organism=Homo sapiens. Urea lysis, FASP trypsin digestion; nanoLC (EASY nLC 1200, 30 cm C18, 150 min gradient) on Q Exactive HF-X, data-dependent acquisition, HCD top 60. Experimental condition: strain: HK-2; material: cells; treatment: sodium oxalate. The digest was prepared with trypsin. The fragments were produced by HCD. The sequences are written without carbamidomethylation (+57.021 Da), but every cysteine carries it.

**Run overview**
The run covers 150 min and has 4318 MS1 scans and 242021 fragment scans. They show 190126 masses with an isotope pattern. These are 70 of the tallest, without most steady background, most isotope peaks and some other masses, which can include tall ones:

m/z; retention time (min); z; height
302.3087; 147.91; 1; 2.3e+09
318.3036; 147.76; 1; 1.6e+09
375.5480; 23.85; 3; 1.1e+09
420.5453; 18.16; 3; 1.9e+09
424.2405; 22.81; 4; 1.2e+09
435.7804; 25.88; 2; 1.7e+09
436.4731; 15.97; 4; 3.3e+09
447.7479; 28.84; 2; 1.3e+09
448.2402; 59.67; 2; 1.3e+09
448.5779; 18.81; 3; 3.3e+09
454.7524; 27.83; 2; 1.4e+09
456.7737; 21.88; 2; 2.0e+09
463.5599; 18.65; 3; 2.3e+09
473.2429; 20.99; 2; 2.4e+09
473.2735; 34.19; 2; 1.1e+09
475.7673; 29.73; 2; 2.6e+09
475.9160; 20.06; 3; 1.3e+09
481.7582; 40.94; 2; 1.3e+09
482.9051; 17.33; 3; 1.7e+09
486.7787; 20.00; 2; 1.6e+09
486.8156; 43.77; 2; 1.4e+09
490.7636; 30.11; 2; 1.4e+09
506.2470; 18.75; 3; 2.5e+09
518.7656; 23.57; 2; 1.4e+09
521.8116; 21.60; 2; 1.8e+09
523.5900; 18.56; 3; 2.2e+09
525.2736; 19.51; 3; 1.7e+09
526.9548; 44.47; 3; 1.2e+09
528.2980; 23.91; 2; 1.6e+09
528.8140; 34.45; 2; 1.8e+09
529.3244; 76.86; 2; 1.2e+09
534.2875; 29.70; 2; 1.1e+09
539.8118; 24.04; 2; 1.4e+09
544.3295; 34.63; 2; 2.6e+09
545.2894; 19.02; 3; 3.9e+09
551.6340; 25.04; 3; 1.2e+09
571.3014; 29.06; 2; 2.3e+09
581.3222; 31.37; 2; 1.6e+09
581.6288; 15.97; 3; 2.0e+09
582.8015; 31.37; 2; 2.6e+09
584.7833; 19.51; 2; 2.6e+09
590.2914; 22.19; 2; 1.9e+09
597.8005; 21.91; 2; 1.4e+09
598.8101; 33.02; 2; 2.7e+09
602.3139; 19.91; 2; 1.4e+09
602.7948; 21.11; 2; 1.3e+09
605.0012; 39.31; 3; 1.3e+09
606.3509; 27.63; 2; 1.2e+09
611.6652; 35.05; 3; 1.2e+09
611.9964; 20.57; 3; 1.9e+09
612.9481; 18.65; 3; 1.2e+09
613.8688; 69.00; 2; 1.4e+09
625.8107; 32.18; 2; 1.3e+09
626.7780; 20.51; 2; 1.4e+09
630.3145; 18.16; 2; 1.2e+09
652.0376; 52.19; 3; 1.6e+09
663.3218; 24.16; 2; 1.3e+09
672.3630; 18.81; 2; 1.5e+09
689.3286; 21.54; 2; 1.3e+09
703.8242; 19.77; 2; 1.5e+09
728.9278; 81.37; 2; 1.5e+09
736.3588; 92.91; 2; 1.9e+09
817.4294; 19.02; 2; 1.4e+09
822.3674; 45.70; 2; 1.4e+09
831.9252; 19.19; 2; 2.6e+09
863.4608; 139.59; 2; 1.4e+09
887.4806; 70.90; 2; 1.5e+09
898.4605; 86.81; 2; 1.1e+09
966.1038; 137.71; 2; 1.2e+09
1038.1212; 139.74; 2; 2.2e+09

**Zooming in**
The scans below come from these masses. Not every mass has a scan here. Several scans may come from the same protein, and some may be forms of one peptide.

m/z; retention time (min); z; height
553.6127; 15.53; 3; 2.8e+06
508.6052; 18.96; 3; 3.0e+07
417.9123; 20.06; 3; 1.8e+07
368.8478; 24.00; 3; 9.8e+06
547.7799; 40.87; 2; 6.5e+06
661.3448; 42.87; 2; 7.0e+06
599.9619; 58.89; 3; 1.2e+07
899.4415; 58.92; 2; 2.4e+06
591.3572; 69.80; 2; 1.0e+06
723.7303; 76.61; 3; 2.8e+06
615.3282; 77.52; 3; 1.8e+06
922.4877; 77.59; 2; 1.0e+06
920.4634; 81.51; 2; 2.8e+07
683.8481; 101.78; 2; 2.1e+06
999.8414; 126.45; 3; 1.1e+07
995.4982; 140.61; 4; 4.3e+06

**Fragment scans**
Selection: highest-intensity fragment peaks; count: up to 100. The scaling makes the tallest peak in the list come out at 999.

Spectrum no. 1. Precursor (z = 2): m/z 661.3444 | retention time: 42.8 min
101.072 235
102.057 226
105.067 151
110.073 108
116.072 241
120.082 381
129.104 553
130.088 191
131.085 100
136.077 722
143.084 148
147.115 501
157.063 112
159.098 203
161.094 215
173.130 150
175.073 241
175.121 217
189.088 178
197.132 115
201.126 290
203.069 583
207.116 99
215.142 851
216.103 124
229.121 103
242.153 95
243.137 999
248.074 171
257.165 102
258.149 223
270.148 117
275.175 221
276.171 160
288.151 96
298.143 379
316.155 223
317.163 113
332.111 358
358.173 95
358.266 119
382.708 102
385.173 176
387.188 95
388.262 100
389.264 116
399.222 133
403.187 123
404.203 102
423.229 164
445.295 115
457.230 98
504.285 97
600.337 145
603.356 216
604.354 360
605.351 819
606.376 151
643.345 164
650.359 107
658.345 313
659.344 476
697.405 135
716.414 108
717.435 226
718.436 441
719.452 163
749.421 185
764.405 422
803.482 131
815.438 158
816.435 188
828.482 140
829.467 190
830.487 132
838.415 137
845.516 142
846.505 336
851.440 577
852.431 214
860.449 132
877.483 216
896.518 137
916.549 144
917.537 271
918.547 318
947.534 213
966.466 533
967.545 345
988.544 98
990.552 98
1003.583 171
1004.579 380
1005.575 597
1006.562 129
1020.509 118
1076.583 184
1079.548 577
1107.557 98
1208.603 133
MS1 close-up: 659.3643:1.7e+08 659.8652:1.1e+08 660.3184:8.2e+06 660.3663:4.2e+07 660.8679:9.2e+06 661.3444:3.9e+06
What it could be:
1. IEIDSPYEISR (firm, 99%)
Fragment assignments: 175.121 (y1 +R) | 504.285 (y4 +EIS) | 764.405 (y6 +PY) | 382.708 (y6²⁺) | 851.440 (y7 +S) | 966.466 (y8 +D) | 1079.548 (y9 +I) | 1208.603 (y10 +E) | 243.137 (b2 +IE) | 215.142 (a2) | 298.143 (int(IDS-H2O)) | 316.155 (int(IDS)) | 102.057 (E immonium) | 136.077 (Y immonium)

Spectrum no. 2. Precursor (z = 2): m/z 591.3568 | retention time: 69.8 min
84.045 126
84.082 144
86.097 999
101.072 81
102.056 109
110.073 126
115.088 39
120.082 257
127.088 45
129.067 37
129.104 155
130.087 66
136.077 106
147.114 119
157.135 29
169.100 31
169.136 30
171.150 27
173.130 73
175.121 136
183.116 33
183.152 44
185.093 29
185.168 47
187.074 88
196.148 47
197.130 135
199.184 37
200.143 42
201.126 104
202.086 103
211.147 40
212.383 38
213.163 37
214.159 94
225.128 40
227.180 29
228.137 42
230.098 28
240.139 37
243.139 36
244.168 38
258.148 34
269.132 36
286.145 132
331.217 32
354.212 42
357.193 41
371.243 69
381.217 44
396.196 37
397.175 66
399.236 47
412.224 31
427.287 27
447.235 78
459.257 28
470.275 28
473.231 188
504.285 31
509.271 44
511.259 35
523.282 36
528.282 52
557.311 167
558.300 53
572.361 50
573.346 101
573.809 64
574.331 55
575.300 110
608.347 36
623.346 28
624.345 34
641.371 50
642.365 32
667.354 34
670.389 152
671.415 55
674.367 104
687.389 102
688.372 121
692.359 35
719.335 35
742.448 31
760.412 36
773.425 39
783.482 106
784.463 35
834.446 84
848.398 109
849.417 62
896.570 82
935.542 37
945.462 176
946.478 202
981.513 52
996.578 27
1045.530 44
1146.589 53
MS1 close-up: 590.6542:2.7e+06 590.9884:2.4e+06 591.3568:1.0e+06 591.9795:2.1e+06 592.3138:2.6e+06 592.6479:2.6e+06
What it could be:
1. EGVLLLGEPVR (good, 95%)
Fragment assignments: 175.121 (y1 +R) | 371.243 (y3 +PV) | 557.311 (y5 +GE) | 783.482 (y7 +LL) | 896.570 (y8 +L) | 187.074 (b2 +EG) | 286.145 (b3 +V) | 381.217 (b4-H2O) | 102.056 (a1) | 258.148 (a3) | 84.045 (E-H2O immonium) | 86.097 (L/I immonium)

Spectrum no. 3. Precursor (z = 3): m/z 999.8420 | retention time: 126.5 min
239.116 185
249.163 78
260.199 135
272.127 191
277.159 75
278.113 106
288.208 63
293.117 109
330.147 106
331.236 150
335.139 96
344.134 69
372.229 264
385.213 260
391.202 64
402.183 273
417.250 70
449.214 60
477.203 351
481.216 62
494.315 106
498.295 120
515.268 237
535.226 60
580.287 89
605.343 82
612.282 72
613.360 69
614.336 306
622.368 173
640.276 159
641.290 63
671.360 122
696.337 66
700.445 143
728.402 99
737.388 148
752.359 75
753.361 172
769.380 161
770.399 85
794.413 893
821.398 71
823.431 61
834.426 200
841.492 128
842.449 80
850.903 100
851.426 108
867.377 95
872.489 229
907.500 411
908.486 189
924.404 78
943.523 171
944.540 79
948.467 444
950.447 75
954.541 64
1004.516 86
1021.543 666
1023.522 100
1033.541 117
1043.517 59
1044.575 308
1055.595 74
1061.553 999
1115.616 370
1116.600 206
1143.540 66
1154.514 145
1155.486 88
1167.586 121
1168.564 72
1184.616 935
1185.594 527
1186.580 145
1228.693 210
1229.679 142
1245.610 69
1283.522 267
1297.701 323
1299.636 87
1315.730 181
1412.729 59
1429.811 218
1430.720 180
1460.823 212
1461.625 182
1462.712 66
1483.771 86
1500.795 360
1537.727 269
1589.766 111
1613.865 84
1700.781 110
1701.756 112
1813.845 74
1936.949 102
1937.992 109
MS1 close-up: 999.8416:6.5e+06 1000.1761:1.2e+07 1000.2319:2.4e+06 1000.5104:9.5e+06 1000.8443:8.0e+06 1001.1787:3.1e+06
What it could be:
1. THYIVGYNLPSYEYLYNLGDQYALK (firm, 99%)
Fragment assignments: 260.199 (y2 +LK) | 331.236 (y3 +A) | 622.368 (y5 +QY) | 737.388 (y6 +D) | 794.413 (y7 +G) | 907.500 (y8 +L) | 1021.543 (y9 +N) | 1184.616 (y10 +Y) | 1297.701 (y11 +L) | 1589.766 (y13 +EY) | 1936.949 (y16 +PSY) | 239.116 (b2 +TH) | 402.183 (b3 +Y) | 515.268 (b4 +I) | 614.336 (b5 +V) | 671.360 (b6 +G) | 834.426 (b7 +Y) | 948.467 (b8 +N) | 1061.553 (b9 +L) | 1537.727 (b13) | 769.380 (b13²⁺) | 1700.781 (b14 +Y) | 850.903 (b14²⁺) | 605.343 (y5-NH3) | 1004.516 (y9-NH3) | 1167.586 (y10-NH3) | 696.337 (b12-NH3²⁺) | 249.163 (int(YI-CO)) | 277.159 (int(YI)) | 293.117 (int(YE)) | 335.139 (int(GYN)) | 391.202 (int(YNL)) | 477.203 (int(PSYE))
Probably mixed in: AAELIANSLATAGDGLIELR/2 at m/z 999.56, with 272.127 (b3) | 288.208 (y2) | 385.213 (b4) | 417.250 (y3) | 498.295 (b5) | 700.445 (y6) | 872.489 (y8) | 954.541 (b10) | 1044.575 (y10) | 1115.616 (y11) | 1315.730 (y13)

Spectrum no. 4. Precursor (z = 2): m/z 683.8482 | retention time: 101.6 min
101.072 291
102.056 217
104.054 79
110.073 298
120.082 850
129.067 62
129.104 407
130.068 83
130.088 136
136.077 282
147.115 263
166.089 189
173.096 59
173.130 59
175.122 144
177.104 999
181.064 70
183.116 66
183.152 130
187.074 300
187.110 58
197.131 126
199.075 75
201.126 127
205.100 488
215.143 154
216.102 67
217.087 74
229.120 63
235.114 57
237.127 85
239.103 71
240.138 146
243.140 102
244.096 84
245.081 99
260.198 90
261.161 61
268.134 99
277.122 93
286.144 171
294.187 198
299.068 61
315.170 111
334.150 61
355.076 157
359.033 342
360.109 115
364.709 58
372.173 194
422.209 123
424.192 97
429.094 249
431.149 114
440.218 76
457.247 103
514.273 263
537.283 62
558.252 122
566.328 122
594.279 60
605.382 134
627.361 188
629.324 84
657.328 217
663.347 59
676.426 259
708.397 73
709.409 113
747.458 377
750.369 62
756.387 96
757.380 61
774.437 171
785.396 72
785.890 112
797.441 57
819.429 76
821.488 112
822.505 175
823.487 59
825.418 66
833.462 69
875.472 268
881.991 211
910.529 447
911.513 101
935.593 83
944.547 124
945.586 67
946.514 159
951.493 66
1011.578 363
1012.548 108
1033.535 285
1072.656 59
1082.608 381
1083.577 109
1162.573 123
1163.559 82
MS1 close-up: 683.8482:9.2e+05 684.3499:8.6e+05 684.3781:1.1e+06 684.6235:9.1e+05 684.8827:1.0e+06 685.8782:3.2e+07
What it could be:
1. GFESATFLGYFK (firm, 99%)
Fragment assignments: 147.115 (y1 +K) | 294.187 (y2 +F) | 457.247 (y3 +Y) | 514.273 (y4 +G) | 627.361 (y5 +L) | 774.437 (y6 +F) | 875.472 (y7 +T) | 946.514 (y8 +A) | 1033.535 (y9 +S) | 1162.573 (y10 +E) | 205.100 (b2 +GF) | 334.150 (b3 +E) | 129.104 (y1-H2O) | 130.088 (y1-NH3) | 440.218 (y3-NH3) | 757.380 (y6-NH3) | 177.104 (a2) | 102.056 (E immonium) | 120.082 (F immonium) | 136.077 (Y immonium)

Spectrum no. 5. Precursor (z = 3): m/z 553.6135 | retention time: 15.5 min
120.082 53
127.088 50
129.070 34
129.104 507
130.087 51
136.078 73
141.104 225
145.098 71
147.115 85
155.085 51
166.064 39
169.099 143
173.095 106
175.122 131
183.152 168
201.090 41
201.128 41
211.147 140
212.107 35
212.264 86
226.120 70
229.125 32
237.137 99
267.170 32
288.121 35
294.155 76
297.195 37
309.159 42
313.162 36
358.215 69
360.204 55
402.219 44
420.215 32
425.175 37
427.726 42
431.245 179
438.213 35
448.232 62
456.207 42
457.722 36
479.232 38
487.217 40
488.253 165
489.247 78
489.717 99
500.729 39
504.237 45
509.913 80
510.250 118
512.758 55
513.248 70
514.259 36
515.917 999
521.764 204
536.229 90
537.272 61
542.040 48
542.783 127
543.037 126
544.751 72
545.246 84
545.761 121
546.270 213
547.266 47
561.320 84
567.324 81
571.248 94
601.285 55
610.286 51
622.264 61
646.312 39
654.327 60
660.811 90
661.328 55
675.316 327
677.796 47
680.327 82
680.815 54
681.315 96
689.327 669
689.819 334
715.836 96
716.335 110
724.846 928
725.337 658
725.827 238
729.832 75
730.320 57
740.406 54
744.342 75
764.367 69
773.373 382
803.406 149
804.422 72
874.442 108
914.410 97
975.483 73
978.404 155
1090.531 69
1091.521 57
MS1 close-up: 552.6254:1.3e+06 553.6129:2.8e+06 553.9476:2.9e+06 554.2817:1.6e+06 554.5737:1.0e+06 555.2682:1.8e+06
What it could be:
1. LPAGTEDTAKEDAANR (firm, 99%)
Fragment assignments: 175.122 (y1 +R) | 360.204 (y3 +AN) | 431.245 (y4 +A) | 546.270 (y5 +D) | 675.316 (y6 +E) | 803.406 (y7 +K) | 874.442 (y8 +A) | 975.483 (y9 +T) | 488.253 (y9²⁺) | 1090.531 (y10 +D) | 545.761 (y10²⁺) | 610.286 (y11²⁺ +E) | 660.811 (y12²⁺ +T) | 689.327 (y13²⁺ +G) | 724.846 (y14²⁺ +A) | 773.373 (y15²⁺ +P) | 515.917 (y15³⁺) | 211.147 (b2 +LP) | 601.285 (y11-H2O²⁺) | 680.327 (y13-H2O²⁺) | 680.815 (y13-NH3²⁺) | 715.836 (y14-H2O²⁺) | 716.335 (y14-NH3²⁺) | 764.367 (y15-H2O²⁺) | 183.152 (a2) | 226.120 (int(PAG)) | 288.121 (int(GTE))

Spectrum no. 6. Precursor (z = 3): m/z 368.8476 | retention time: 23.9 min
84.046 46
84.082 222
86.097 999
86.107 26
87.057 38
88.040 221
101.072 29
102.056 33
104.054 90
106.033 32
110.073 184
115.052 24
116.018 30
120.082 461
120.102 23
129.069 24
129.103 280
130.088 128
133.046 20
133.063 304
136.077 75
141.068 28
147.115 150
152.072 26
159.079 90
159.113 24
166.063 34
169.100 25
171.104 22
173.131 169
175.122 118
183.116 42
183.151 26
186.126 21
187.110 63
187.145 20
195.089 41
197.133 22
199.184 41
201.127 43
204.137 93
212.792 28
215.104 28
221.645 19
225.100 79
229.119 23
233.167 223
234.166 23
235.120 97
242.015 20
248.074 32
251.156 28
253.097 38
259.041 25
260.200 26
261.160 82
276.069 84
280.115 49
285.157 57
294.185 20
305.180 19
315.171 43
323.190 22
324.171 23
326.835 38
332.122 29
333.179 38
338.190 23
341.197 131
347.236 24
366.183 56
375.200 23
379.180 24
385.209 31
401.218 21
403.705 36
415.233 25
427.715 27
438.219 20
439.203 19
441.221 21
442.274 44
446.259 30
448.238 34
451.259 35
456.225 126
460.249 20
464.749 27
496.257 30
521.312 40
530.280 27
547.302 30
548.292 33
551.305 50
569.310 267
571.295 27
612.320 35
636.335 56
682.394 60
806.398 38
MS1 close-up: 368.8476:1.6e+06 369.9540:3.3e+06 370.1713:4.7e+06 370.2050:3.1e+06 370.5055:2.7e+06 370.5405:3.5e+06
What it could be:
1. DCFILDHGK (firm, 99%)
Fragment assignments: 147.115 (y1 +K) | 204.137 (y2 +G) | 341.197 (y3 +H) | 171.104 (y3²⁺) | 456.225 (y4 +D) | 569.310 (y5 +L) | 285.157 (y5²⁺) | 682.394 (y6 +I) | 415.233 (y7²⁺ +F) | 276.069 (b2 +DC) | 129.103 (y1-H2O) | 130.088 (y1-NH3) | 186.126 (y2-H2O) | 187.110 (y2-NH3) | 324.171 (y3-NH3) | 438.219 (y4-H2O) | 439.203 (y4-NH3) | 551.305 (y5-H2O) | 88.040 (a1) | 248.074 (a2) | 195.089 (int(HG)) | 201.127 (int(LD-CO)) | 225.100 (int(DH-CO)) | 229.119 (int(LD)) | 233.167 (int(FI-CO)) | 253.097 (int(DH)) | 261.160 (int(FI)) | 366.183 (int(LDH)) | 84.082 (K-NH3 immonium) | 86.097 (L/I immonium) | 110.073 (H immonium) | 120.082 (F immonium) | 133.046 (C(cam) immonium)

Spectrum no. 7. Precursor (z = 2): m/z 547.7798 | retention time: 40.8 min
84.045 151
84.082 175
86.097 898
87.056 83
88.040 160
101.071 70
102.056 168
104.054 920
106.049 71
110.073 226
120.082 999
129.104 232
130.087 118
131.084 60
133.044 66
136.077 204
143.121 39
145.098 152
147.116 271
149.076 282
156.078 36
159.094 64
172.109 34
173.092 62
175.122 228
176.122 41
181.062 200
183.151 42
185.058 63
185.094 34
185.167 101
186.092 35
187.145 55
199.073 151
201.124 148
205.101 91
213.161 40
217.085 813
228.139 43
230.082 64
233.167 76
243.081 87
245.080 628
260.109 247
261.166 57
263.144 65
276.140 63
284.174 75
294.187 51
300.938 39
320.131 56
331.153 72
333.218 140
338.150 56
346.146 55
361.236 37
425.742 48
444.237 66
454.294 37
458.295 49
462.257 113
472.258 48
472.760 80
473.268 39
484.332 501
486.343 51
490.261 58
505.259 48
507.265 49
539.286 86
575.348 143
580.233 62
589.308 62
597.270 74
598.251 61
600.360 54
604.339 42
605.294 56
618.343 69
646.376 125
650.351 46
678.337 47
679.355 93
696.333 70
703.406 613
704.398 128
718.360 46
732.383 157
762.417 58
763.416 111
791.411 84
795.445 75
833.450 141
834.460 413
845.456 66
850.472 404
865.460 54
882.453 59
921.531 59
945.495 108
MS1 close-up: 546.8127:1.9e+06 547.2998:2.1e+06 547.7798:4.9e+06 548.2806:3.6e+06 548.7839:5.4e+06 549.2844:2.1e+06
What it could be:
1. DEFGALESVK (firm, 99%)
Fragment assignments: 147.116 (y1 +K) | 333.218 (y3 +SV) | 462.257 (y4 +E) | 575.348 (y5 +L) | 646.376 (y6 +A) | 703.406 (y7 +G) | 850.472 (y8 +F) | 425.742 (y8²⁺) | 490.261 (y9²⁺ +E) | 245.080 (b2 +DE) | 129.104 (y1-H2O) | 130.087 (y1-NH3) | 444.237 (y4-H2O) | 833.450 (y8-NH3) | 88.040 (a1) | 217.085 (a2) | 276.140 (int(FGA)) | 84.045 (E-H2O immonium) | 84.082 (K-NH3 immonium) | 86.097 (L/I immonium) | 102.056 (E immonium) | 120.082 (F immonium)

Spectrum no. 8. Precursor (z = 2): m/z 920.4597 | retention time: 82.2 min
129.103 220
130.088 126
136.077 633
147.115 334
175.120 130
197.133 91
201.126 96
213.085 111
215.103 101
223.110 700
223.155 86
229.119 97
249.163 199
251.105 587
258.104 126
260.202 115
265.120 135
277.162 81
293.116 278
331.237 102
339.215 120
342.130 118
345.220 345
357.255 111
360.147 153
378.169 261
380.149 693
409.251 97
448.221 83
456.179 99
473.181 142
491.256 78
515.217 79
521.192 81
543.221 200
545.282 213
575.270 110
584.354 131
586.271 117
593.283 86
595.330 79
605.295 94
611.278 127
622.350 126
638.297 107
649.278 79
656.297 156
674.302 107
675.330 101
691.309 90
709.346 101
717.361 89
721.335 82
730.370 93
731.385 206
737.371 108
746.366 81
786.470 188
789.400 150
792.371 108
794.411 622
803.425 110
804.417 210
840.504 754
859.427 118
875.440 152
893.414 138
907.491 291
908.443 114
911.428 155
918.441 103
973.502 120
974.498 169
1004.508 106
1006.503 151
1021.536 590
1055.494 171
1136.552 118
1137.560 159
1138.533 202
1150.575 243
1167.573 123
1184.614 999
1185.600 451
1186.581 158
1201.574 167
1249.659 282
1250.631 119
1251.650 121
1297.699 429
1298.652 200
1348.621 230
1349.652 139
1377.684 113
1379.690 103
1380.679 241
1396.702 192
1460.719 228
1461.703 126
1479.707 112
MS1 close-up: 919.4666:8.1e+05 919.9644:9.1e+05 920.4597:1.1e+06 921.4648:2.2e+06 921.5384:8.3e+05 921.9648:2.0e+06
Relative to scan 3, the neutral mass is about 1157.60 Da lighter. Recurring here: that scan's y2, y3, y6, y7, y8, y9, y10 and y11.
What it could be:
1. SYEYLYNLGDQYALK (firm, 99%)
Fragment assignments: 147.115 (y1 +K) | 260.202 (y2 +L) | 331.237 (y3 +A) | 622.350 (y5 +QY) | 737.371 (y6 +D) | 794.411 (y7 +G) | 907.491 (y8 +L) | 1021.536 (y9 +N) | 1184.614 (y10 +Y) | 1297.699 (y11 +L) | 1460.719 (y12 +Y) | 251.105 (b2 +SY) | 380.149 (b3 +E) | 543.221 (b4 +Y) | 656.297 (b5 +L) | 129.103 (y1-H2O) | 130.088 (y1-NH3) | 1004.508 (y9-NH3) | 1167.573 (y10-NH3) | 638.297 (b5-H2O) | 223.110 (a2) | 515.217 (a4) | 911.428 (precursor-H2O²⁺) | 448.221 (int(YNLG)) | 456.179 (int(YEY)) | 136.077 (Y immonium)

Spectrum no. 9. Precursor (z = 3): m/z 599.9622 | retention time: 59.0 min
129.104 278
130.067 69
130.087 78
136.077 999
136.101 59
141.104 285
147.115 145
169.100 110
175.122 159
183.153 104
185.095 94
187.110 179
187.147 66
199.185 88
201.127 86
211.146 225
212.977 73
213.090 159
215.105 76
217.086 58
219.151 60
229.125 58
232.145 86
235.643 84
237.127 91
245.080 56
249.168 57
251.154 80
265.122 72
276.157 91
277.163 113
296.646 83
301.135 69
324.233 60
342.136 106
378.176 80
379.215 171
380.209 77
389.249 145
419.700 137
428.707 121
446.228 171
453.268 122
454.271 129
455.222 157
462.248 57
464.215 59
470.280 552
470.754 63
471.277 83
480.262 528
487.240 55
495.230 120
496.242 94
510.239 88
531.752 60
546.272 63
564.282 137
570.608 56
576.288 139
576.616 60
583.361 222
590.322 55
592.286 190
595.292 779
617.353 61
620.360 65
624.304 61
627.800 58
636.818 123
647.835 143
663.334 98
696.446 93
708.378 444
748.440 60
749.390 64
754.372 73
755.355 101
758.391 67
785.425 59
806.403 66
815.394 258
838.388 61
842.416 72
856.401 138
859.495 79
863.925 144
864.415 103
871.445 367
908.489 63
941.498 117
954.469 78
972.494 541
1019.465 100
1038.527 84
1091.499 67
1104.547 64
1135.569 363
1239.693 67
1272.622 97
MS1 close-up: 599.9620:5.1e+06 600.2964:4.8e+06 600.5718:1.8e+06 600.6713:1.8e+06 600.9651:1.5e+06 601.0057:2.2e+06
What it could be:
1. APDELHYTYLDTFGR (firm, 99%)
Fragment assignments: 175.122 (y1 +R) | 232.145 (y2 +G) | 379.215 (y3 +F) | 480.262 (y4 +T) | 595.292 (y5 +D) | 708.378 (y6 +L) | 871.445 (y7 +Y) | 972.494 (y8 +T) | 1135.569 (y9 +Y) | 1272.622 (y10 +H) | 636.818 (y10²⁺) | 815.394 (y13²⁺ +DEL) | 863.925 (y14²⁺ +P) | 169.100 (b2 +AP) | 141.104 (a2) | 342.136 (int(PDE)) | 455.222 (int(PDEL)) | 495.230 (int(DELH)) | 592.286 (int(PDELH)) | 136.077 (Y immonium)

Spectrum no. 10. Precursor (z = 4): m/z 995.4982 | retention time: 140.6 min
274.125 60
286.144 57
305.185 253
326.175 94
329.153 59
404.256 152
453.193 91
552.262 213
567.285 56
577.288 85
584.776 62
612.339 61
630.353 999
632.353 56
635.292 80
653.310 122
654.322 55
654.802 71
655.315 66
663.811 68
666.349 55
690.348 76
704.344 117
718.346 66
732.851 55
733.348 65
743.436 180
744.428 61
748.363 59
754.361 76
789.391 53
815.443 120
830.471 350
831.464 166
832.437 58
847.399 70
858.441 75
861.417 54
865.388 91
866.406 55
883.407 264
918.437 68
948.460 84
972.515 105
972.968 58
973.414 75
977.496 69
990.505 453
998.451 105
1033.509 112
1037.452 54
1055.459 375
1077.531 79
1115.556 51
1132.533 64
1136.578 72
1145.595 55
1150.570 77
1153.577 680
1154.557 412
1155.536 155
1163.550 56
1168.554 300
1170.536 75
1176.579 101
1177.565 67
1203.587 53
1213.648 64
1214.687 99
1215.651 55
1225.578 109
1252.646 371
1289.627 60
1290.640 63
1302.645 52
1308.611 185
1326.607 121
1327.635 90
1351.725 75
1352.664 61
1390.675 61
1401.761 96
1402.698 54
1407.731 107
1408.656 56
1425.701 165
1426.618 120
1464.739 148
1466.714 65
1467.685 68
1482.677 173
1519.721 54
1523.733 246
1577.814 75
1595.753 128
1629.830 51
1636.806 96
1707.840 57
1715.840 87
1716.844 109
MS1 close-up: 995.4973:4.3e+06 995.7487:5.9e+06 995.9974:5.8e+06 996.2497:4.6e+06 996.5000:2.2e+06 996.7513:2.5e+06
What it could be:
1. HEWVTTEN[Deamidated]GIGTVGISNFAQEALGDVVYCSLPEVGTK (good, 95%)
Fragment assignments: 305.185 (y3 +GTK) | 404.256 (y4 +V) | 630.353 (y6 +PE) | 743.436 (y7 +L) | 830.471 (y8 +S) | 990.505 (y9 +C) | 1153.577 (y10 +Y) | 577.288 (y10²⁺) | 1252.646 (y11 +V) | 1351.725 (y12 +V) | 1466.714 (y13 +D) | 1523.733 (y14 +G) | 453.193 (b3 +HEW) | 552.262 (b4 +V) | 653.310 (b5 +T) | 754.361 (b6 +T) | 883.407 (b7 +E) | 998.451 (b8 +N[Deamidated]) | 1055.459 (b9 +G) | 1168.554 (b10 +I) | 584.776 (b10²⁺) | 1225.578 (b11 +G) | 1326.607 (b12 +T) | 663.811 (b12²⁺) | 1425.701 (b13 +V) | 1482.677 (b14 +G) | 612.339 (y6-H2O) | 635.292 (b5-H2O) | 865.388 (b7-H2O) | 1037.452 (b9-H2O) | 1308.611 (b12-H2O) | 654.802 (b12-H2O²⁺) | 1408.656 (b13-NH3) | 704.344 (b13-H2O²⁺) | 732.851 (b14-H2O²⁺) | 733.348 (b14-NH3²⁺) | 789.391 (b15-H2O²⁺) | 1163.550 (b22-NH3²⁺) | 286.144 (int(N[Deamidated]GI)) | 326.175 (int(PEV))

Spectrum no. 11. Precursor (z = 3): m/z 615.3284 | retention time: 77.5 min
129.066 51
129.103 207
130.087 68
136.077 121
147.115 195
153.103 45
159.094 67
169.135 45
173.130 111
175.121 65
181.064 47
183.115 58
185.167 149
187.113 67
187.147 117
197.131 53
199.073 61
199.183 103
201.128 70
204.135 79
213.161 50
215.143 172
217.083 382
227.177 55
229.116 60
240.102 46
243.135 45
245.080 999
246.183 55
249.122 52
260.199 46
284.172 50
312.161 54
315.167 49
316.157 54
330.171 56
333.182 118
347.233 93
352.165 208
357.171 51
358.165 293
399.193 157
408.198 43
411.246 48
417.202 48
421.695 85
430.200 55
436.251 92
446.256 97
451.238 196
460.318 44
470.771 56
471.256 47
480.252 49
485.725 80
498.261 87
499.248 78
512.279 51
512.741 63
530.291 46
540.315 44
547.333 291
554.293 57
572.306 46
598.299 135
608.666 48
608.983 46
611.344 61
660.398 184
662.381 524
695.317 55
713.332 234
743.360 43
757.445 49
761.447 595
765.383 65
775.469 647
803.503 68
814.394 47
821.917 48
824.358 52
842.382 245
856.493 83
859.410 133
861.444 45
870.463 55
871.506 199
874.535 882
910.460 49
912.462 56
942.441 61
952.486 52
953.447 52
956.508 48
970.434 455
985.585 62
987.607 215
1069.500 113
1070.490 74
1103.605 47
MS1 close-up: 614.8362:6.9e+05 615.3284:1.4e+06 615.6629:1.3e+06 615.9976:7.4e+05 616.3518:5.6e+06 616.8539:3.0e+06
What it could be:
1. VDHVFDEQVIDSLTVK (firm, 99%)
Fragment assignments: 147.115 (y1 +K) | 246.183 (y2 +V) | 347.233 (y3 +T) | 460.318 (y4 +L) | 662.381 (y6 +DS) | 775.469 (y7 +I) | 874.535 (y8 +V) | 352.165 (b3 +VDH) | 451.238 (b4 +V) | 598.299 (b5 +F) | 713.332 (b6 +D) | 357.171 (b6²⁺) | 842.382 (b7 +E) | 421.695 (b7²⁺) | 970.434 (b8 +Q) | 485.725 (b8²⁺) | 1069.500 (b9 +V) | 129.103 (y1-H2O) | 130.087 (y1-NH3) | 757.445 (y7-H2O) | 985.585 (y9-NH3) | 695.317 (b6-H2O) | 824.358 (b7-H2O) | 187.113 (a2) | 942.441 (a8) | 316.157 (int(IDS)) | 417.202 (int(DSLT))

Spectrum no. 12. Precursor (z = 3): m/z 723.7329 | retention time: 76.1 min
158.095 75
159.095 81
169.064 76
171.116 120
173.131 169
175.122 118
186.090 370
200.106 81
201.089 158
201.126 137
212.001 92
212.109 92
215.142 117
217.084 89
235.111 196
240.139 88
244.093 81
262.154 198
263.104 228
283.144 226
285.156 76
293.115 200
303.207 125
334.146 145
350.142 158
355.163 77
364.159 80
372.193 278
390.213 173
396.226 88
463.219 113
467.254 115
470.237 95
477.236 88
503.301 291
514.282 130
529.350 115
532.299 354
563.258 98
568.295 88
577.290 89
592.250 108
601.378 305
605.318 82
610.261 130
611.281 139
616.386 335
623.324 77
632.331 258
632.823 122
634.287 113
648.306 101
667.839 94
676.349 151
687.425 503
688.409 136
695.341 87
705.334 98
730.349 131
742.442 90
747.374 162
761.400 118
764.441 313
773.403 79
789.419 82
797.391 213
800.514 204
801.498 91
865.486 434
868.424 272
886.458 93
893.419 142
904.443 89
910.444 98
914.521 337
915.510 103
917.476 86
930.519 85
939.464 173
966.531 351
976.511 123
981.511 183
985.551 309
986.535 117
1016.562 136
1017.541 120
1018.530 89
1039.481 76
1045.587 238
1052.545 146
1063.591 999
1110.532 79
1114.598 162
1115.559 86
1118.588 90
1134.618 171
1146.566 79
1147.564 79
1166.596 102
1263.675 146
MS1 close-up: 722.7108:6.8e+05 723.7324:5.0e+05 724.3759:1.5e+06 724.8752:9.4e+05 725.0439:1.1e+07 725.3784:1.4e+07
What it could be:
1. SLETEHK[Carbamyl]ALTSEIALLQSR (good, 90%)
Fragment assignments: 175.122 (y1 +R) | 262.154 (y2 +S) | 390.213 (y3 +Q) | 503.301 (y4 +L) | 616.386 (y5 +L) | 687.425 (y6 +A) | 800.514 (y7 +I) | 201.126 (b2 +SL) | 868.424 (b7) | 939.464 (b8 +A) | 470.237 (b8²⁺) | 1052.545 (b9 +L) | 158.095 (y1-NH3) | 976.511 (y17-NH3²⁺) | 568.295 (b10-H2O²⁺) | 173.131 (a2)

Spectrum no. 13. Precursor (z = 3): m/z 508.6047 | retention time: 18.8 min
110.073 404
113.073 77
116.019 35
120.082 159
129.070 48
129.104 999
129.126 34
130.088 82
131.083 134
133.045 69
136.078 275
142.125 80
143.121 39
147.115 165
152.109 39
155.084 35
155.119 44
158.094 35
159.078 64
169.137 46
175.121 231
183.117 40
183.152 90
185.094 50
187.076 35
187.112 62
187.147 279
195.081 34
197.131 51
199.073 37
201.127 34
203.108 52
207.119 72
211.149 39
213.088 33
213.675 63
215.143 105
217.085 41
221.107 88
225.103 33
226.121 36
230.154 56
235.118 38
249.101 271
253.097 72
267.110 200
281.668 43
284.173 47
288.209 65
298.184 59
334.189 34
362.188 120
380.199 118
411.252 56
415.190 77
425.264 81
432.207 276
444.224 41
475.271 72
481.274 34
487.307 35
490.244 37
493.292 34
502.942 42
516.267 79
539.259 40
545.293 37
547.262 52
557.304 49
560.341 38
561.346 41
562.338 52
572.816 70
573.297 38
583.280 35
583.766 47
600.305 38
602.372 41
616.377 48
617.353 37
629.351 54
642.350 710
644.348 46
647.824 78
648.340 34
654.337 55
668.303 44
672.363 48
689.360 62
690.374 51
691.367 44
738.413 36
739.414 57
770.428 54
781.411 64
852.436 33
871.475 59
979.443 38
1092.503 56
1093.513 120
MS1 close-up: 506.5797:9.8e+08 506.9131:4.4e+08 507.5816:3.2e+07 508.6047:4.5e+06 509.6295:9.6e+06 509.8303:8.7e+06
What it could be:
1. EHILCTKPLPCR (firm, 99%)
Fragment assignments: 175.121 (y1 +R) | 432.207 (y3 +PC) | 545.293 (y4 +L) | 642.350 (y5 +P) | 770.428 (y6 +K) | 871.475 (y7 +T) | 516.267 (y8²⁺ +C) | 572.816 (y9²⁺ +L) | 629.351 (y10²⁺ +I) | 267.110 (b2 +EH) | 380.199 (b3 +I) | 493.292 (b4 +L) | 158.094 (y1-NH3) | 689.360 (y11-NH3²⁺) | 249.101 (b2-H2O) | 362.188 (b3-H2O) | 475.271 (b4-H2O) | 110.073 (H immonium) | 133.045 (C(cam) immonium)

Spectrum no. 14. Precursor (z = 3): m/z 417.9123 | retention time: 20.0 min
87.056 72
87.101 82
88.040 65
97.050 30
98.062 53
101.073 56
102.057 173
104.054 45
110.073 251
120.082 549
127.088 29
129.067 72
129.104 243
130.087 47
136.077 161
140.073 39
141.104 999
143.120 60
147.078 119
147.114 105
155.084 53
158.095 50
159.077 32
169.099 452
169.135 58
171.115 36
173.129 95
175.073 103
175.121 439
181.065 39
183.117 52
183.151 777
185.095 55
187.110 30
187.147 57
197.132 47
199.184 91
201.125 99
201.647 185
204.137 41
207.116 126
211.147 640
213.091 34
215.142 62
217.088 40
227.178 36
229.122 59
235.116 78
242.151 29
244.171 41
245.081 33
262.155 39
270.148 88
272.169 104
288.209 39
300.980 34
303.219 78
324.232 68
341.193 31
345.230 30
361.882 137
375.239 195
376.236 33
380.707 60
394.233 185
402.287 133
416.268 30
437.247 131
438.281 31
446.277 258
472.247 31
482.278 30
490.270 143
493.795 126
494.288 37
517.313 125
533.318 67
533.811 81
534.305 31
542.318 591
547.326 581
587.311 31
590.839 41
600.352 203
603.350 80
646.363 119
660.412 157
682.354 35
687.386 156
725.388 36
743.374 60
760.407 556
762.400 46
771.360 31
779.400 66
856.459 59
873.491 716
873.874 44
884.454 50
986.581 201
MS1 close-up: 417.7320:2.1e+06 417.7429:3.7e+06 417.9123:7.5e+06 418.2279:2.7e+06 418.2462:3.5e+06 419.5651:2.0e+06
What it could be:
1. APPLINEDVKR (firm, 99%)
Fragment assignments: 175.121 (y1 +R) | 303.219 (y2 +K) | 402.287 (y3 +V) | 201.647 (y3²⁺) | 517.313 (y4 +D) | 646.363 (y5 +E) | 760.407 (y6 +N) | 380.707 (y6²⁺) | 873.491 (y7 +I) | 437.247 (y7²⁺) | 986.581 (y8 +L) | 493.795 (y8²⁺) | 542.318 (y9²⁺ +P) | 361.882 (y9³⁺) | 590.839 (y10²⁺ +P) | 394.233 (y10³⁺) | 169.099 (b2 +AP) | 158.095 (y1-NH3) | 743.374 (y6-NH3) | 856.459 (y7-NH3) | 533.318 (y9-H2O²⁺) | 533.811 (y9-NH3²⁺) | 141.104 (a2) | 324.232 (int(PLI)) | 472.247 (int(EDVK)) | 682.354 (int(PLINED)) | 87.056 (N immonium) | 88.040 (D immonium) | 102.057 (E immonium)

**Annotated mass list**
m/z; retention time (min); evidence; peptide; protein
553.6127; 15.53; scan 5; LPAGTEDTAKEDAANR; GSN
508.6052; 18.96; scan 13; EHILCTKPLPCR; NUP88
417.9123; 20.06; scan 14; APPLINEDVKR; RPN1
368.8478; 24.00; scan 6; DCFILDHGK; GSN
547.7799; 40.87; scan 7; DEFGALESVK; GCSH
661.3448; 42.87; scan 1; IEIDSPYEISR; RPN1
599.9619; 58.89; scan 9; APDELHYTYLDTFGR; RPN1
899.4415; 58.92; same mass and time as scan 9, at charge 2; APDELHYTYLDTFGR; RPN1
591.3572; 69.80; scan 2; EGVLLLGEPVR; HDHD5
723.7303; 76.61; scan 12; SLETEHK[Carbamyl]ALTSEIALLQSR; RPN1
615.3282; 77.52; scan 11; VDHVFDEQVIDSLTVK; RPN1
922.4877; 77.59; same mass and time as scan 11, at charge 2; VDHVFDEQVIDSLTVK; RPN1
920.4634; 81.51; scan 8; SYEYLYNLGDQYALK; RPN1
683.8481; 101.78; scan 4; GFESATFLGYFK; GSN
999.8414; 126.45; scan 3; THYIVGYNLPSYEYLYNLGDQYALK; RPN1
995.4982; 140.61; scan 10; HEWVTTEN[Deamidated]GIGTVGISNFAQEALGDVVYCSLPEVGTK; GCSH

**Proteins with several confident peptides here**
- Scans 1, 3, 8, 9, 11, 12 and 14: 7 peptides of Dolichyl-diphosphooligosaccharide--protein glycosyltransferase subunit 1 (RPN1, P04843). These scans cover residues 28-38, 328-352, 356-371, 381-406 and 518-536 of its 607 residues.
- Scans 4, 5 and 6: 3 peptides of Gelsolin (GSN, P06396). These scans cover residues 151-162, 280-295 and 330-338 of its 782 residues.
- Scans 7 and 10: 2 peptides of Glycine cleavage system H protein, mitochondrial (GCSH, P23434). These scans cover residues 57-93 and 98-107 of its 173 residues.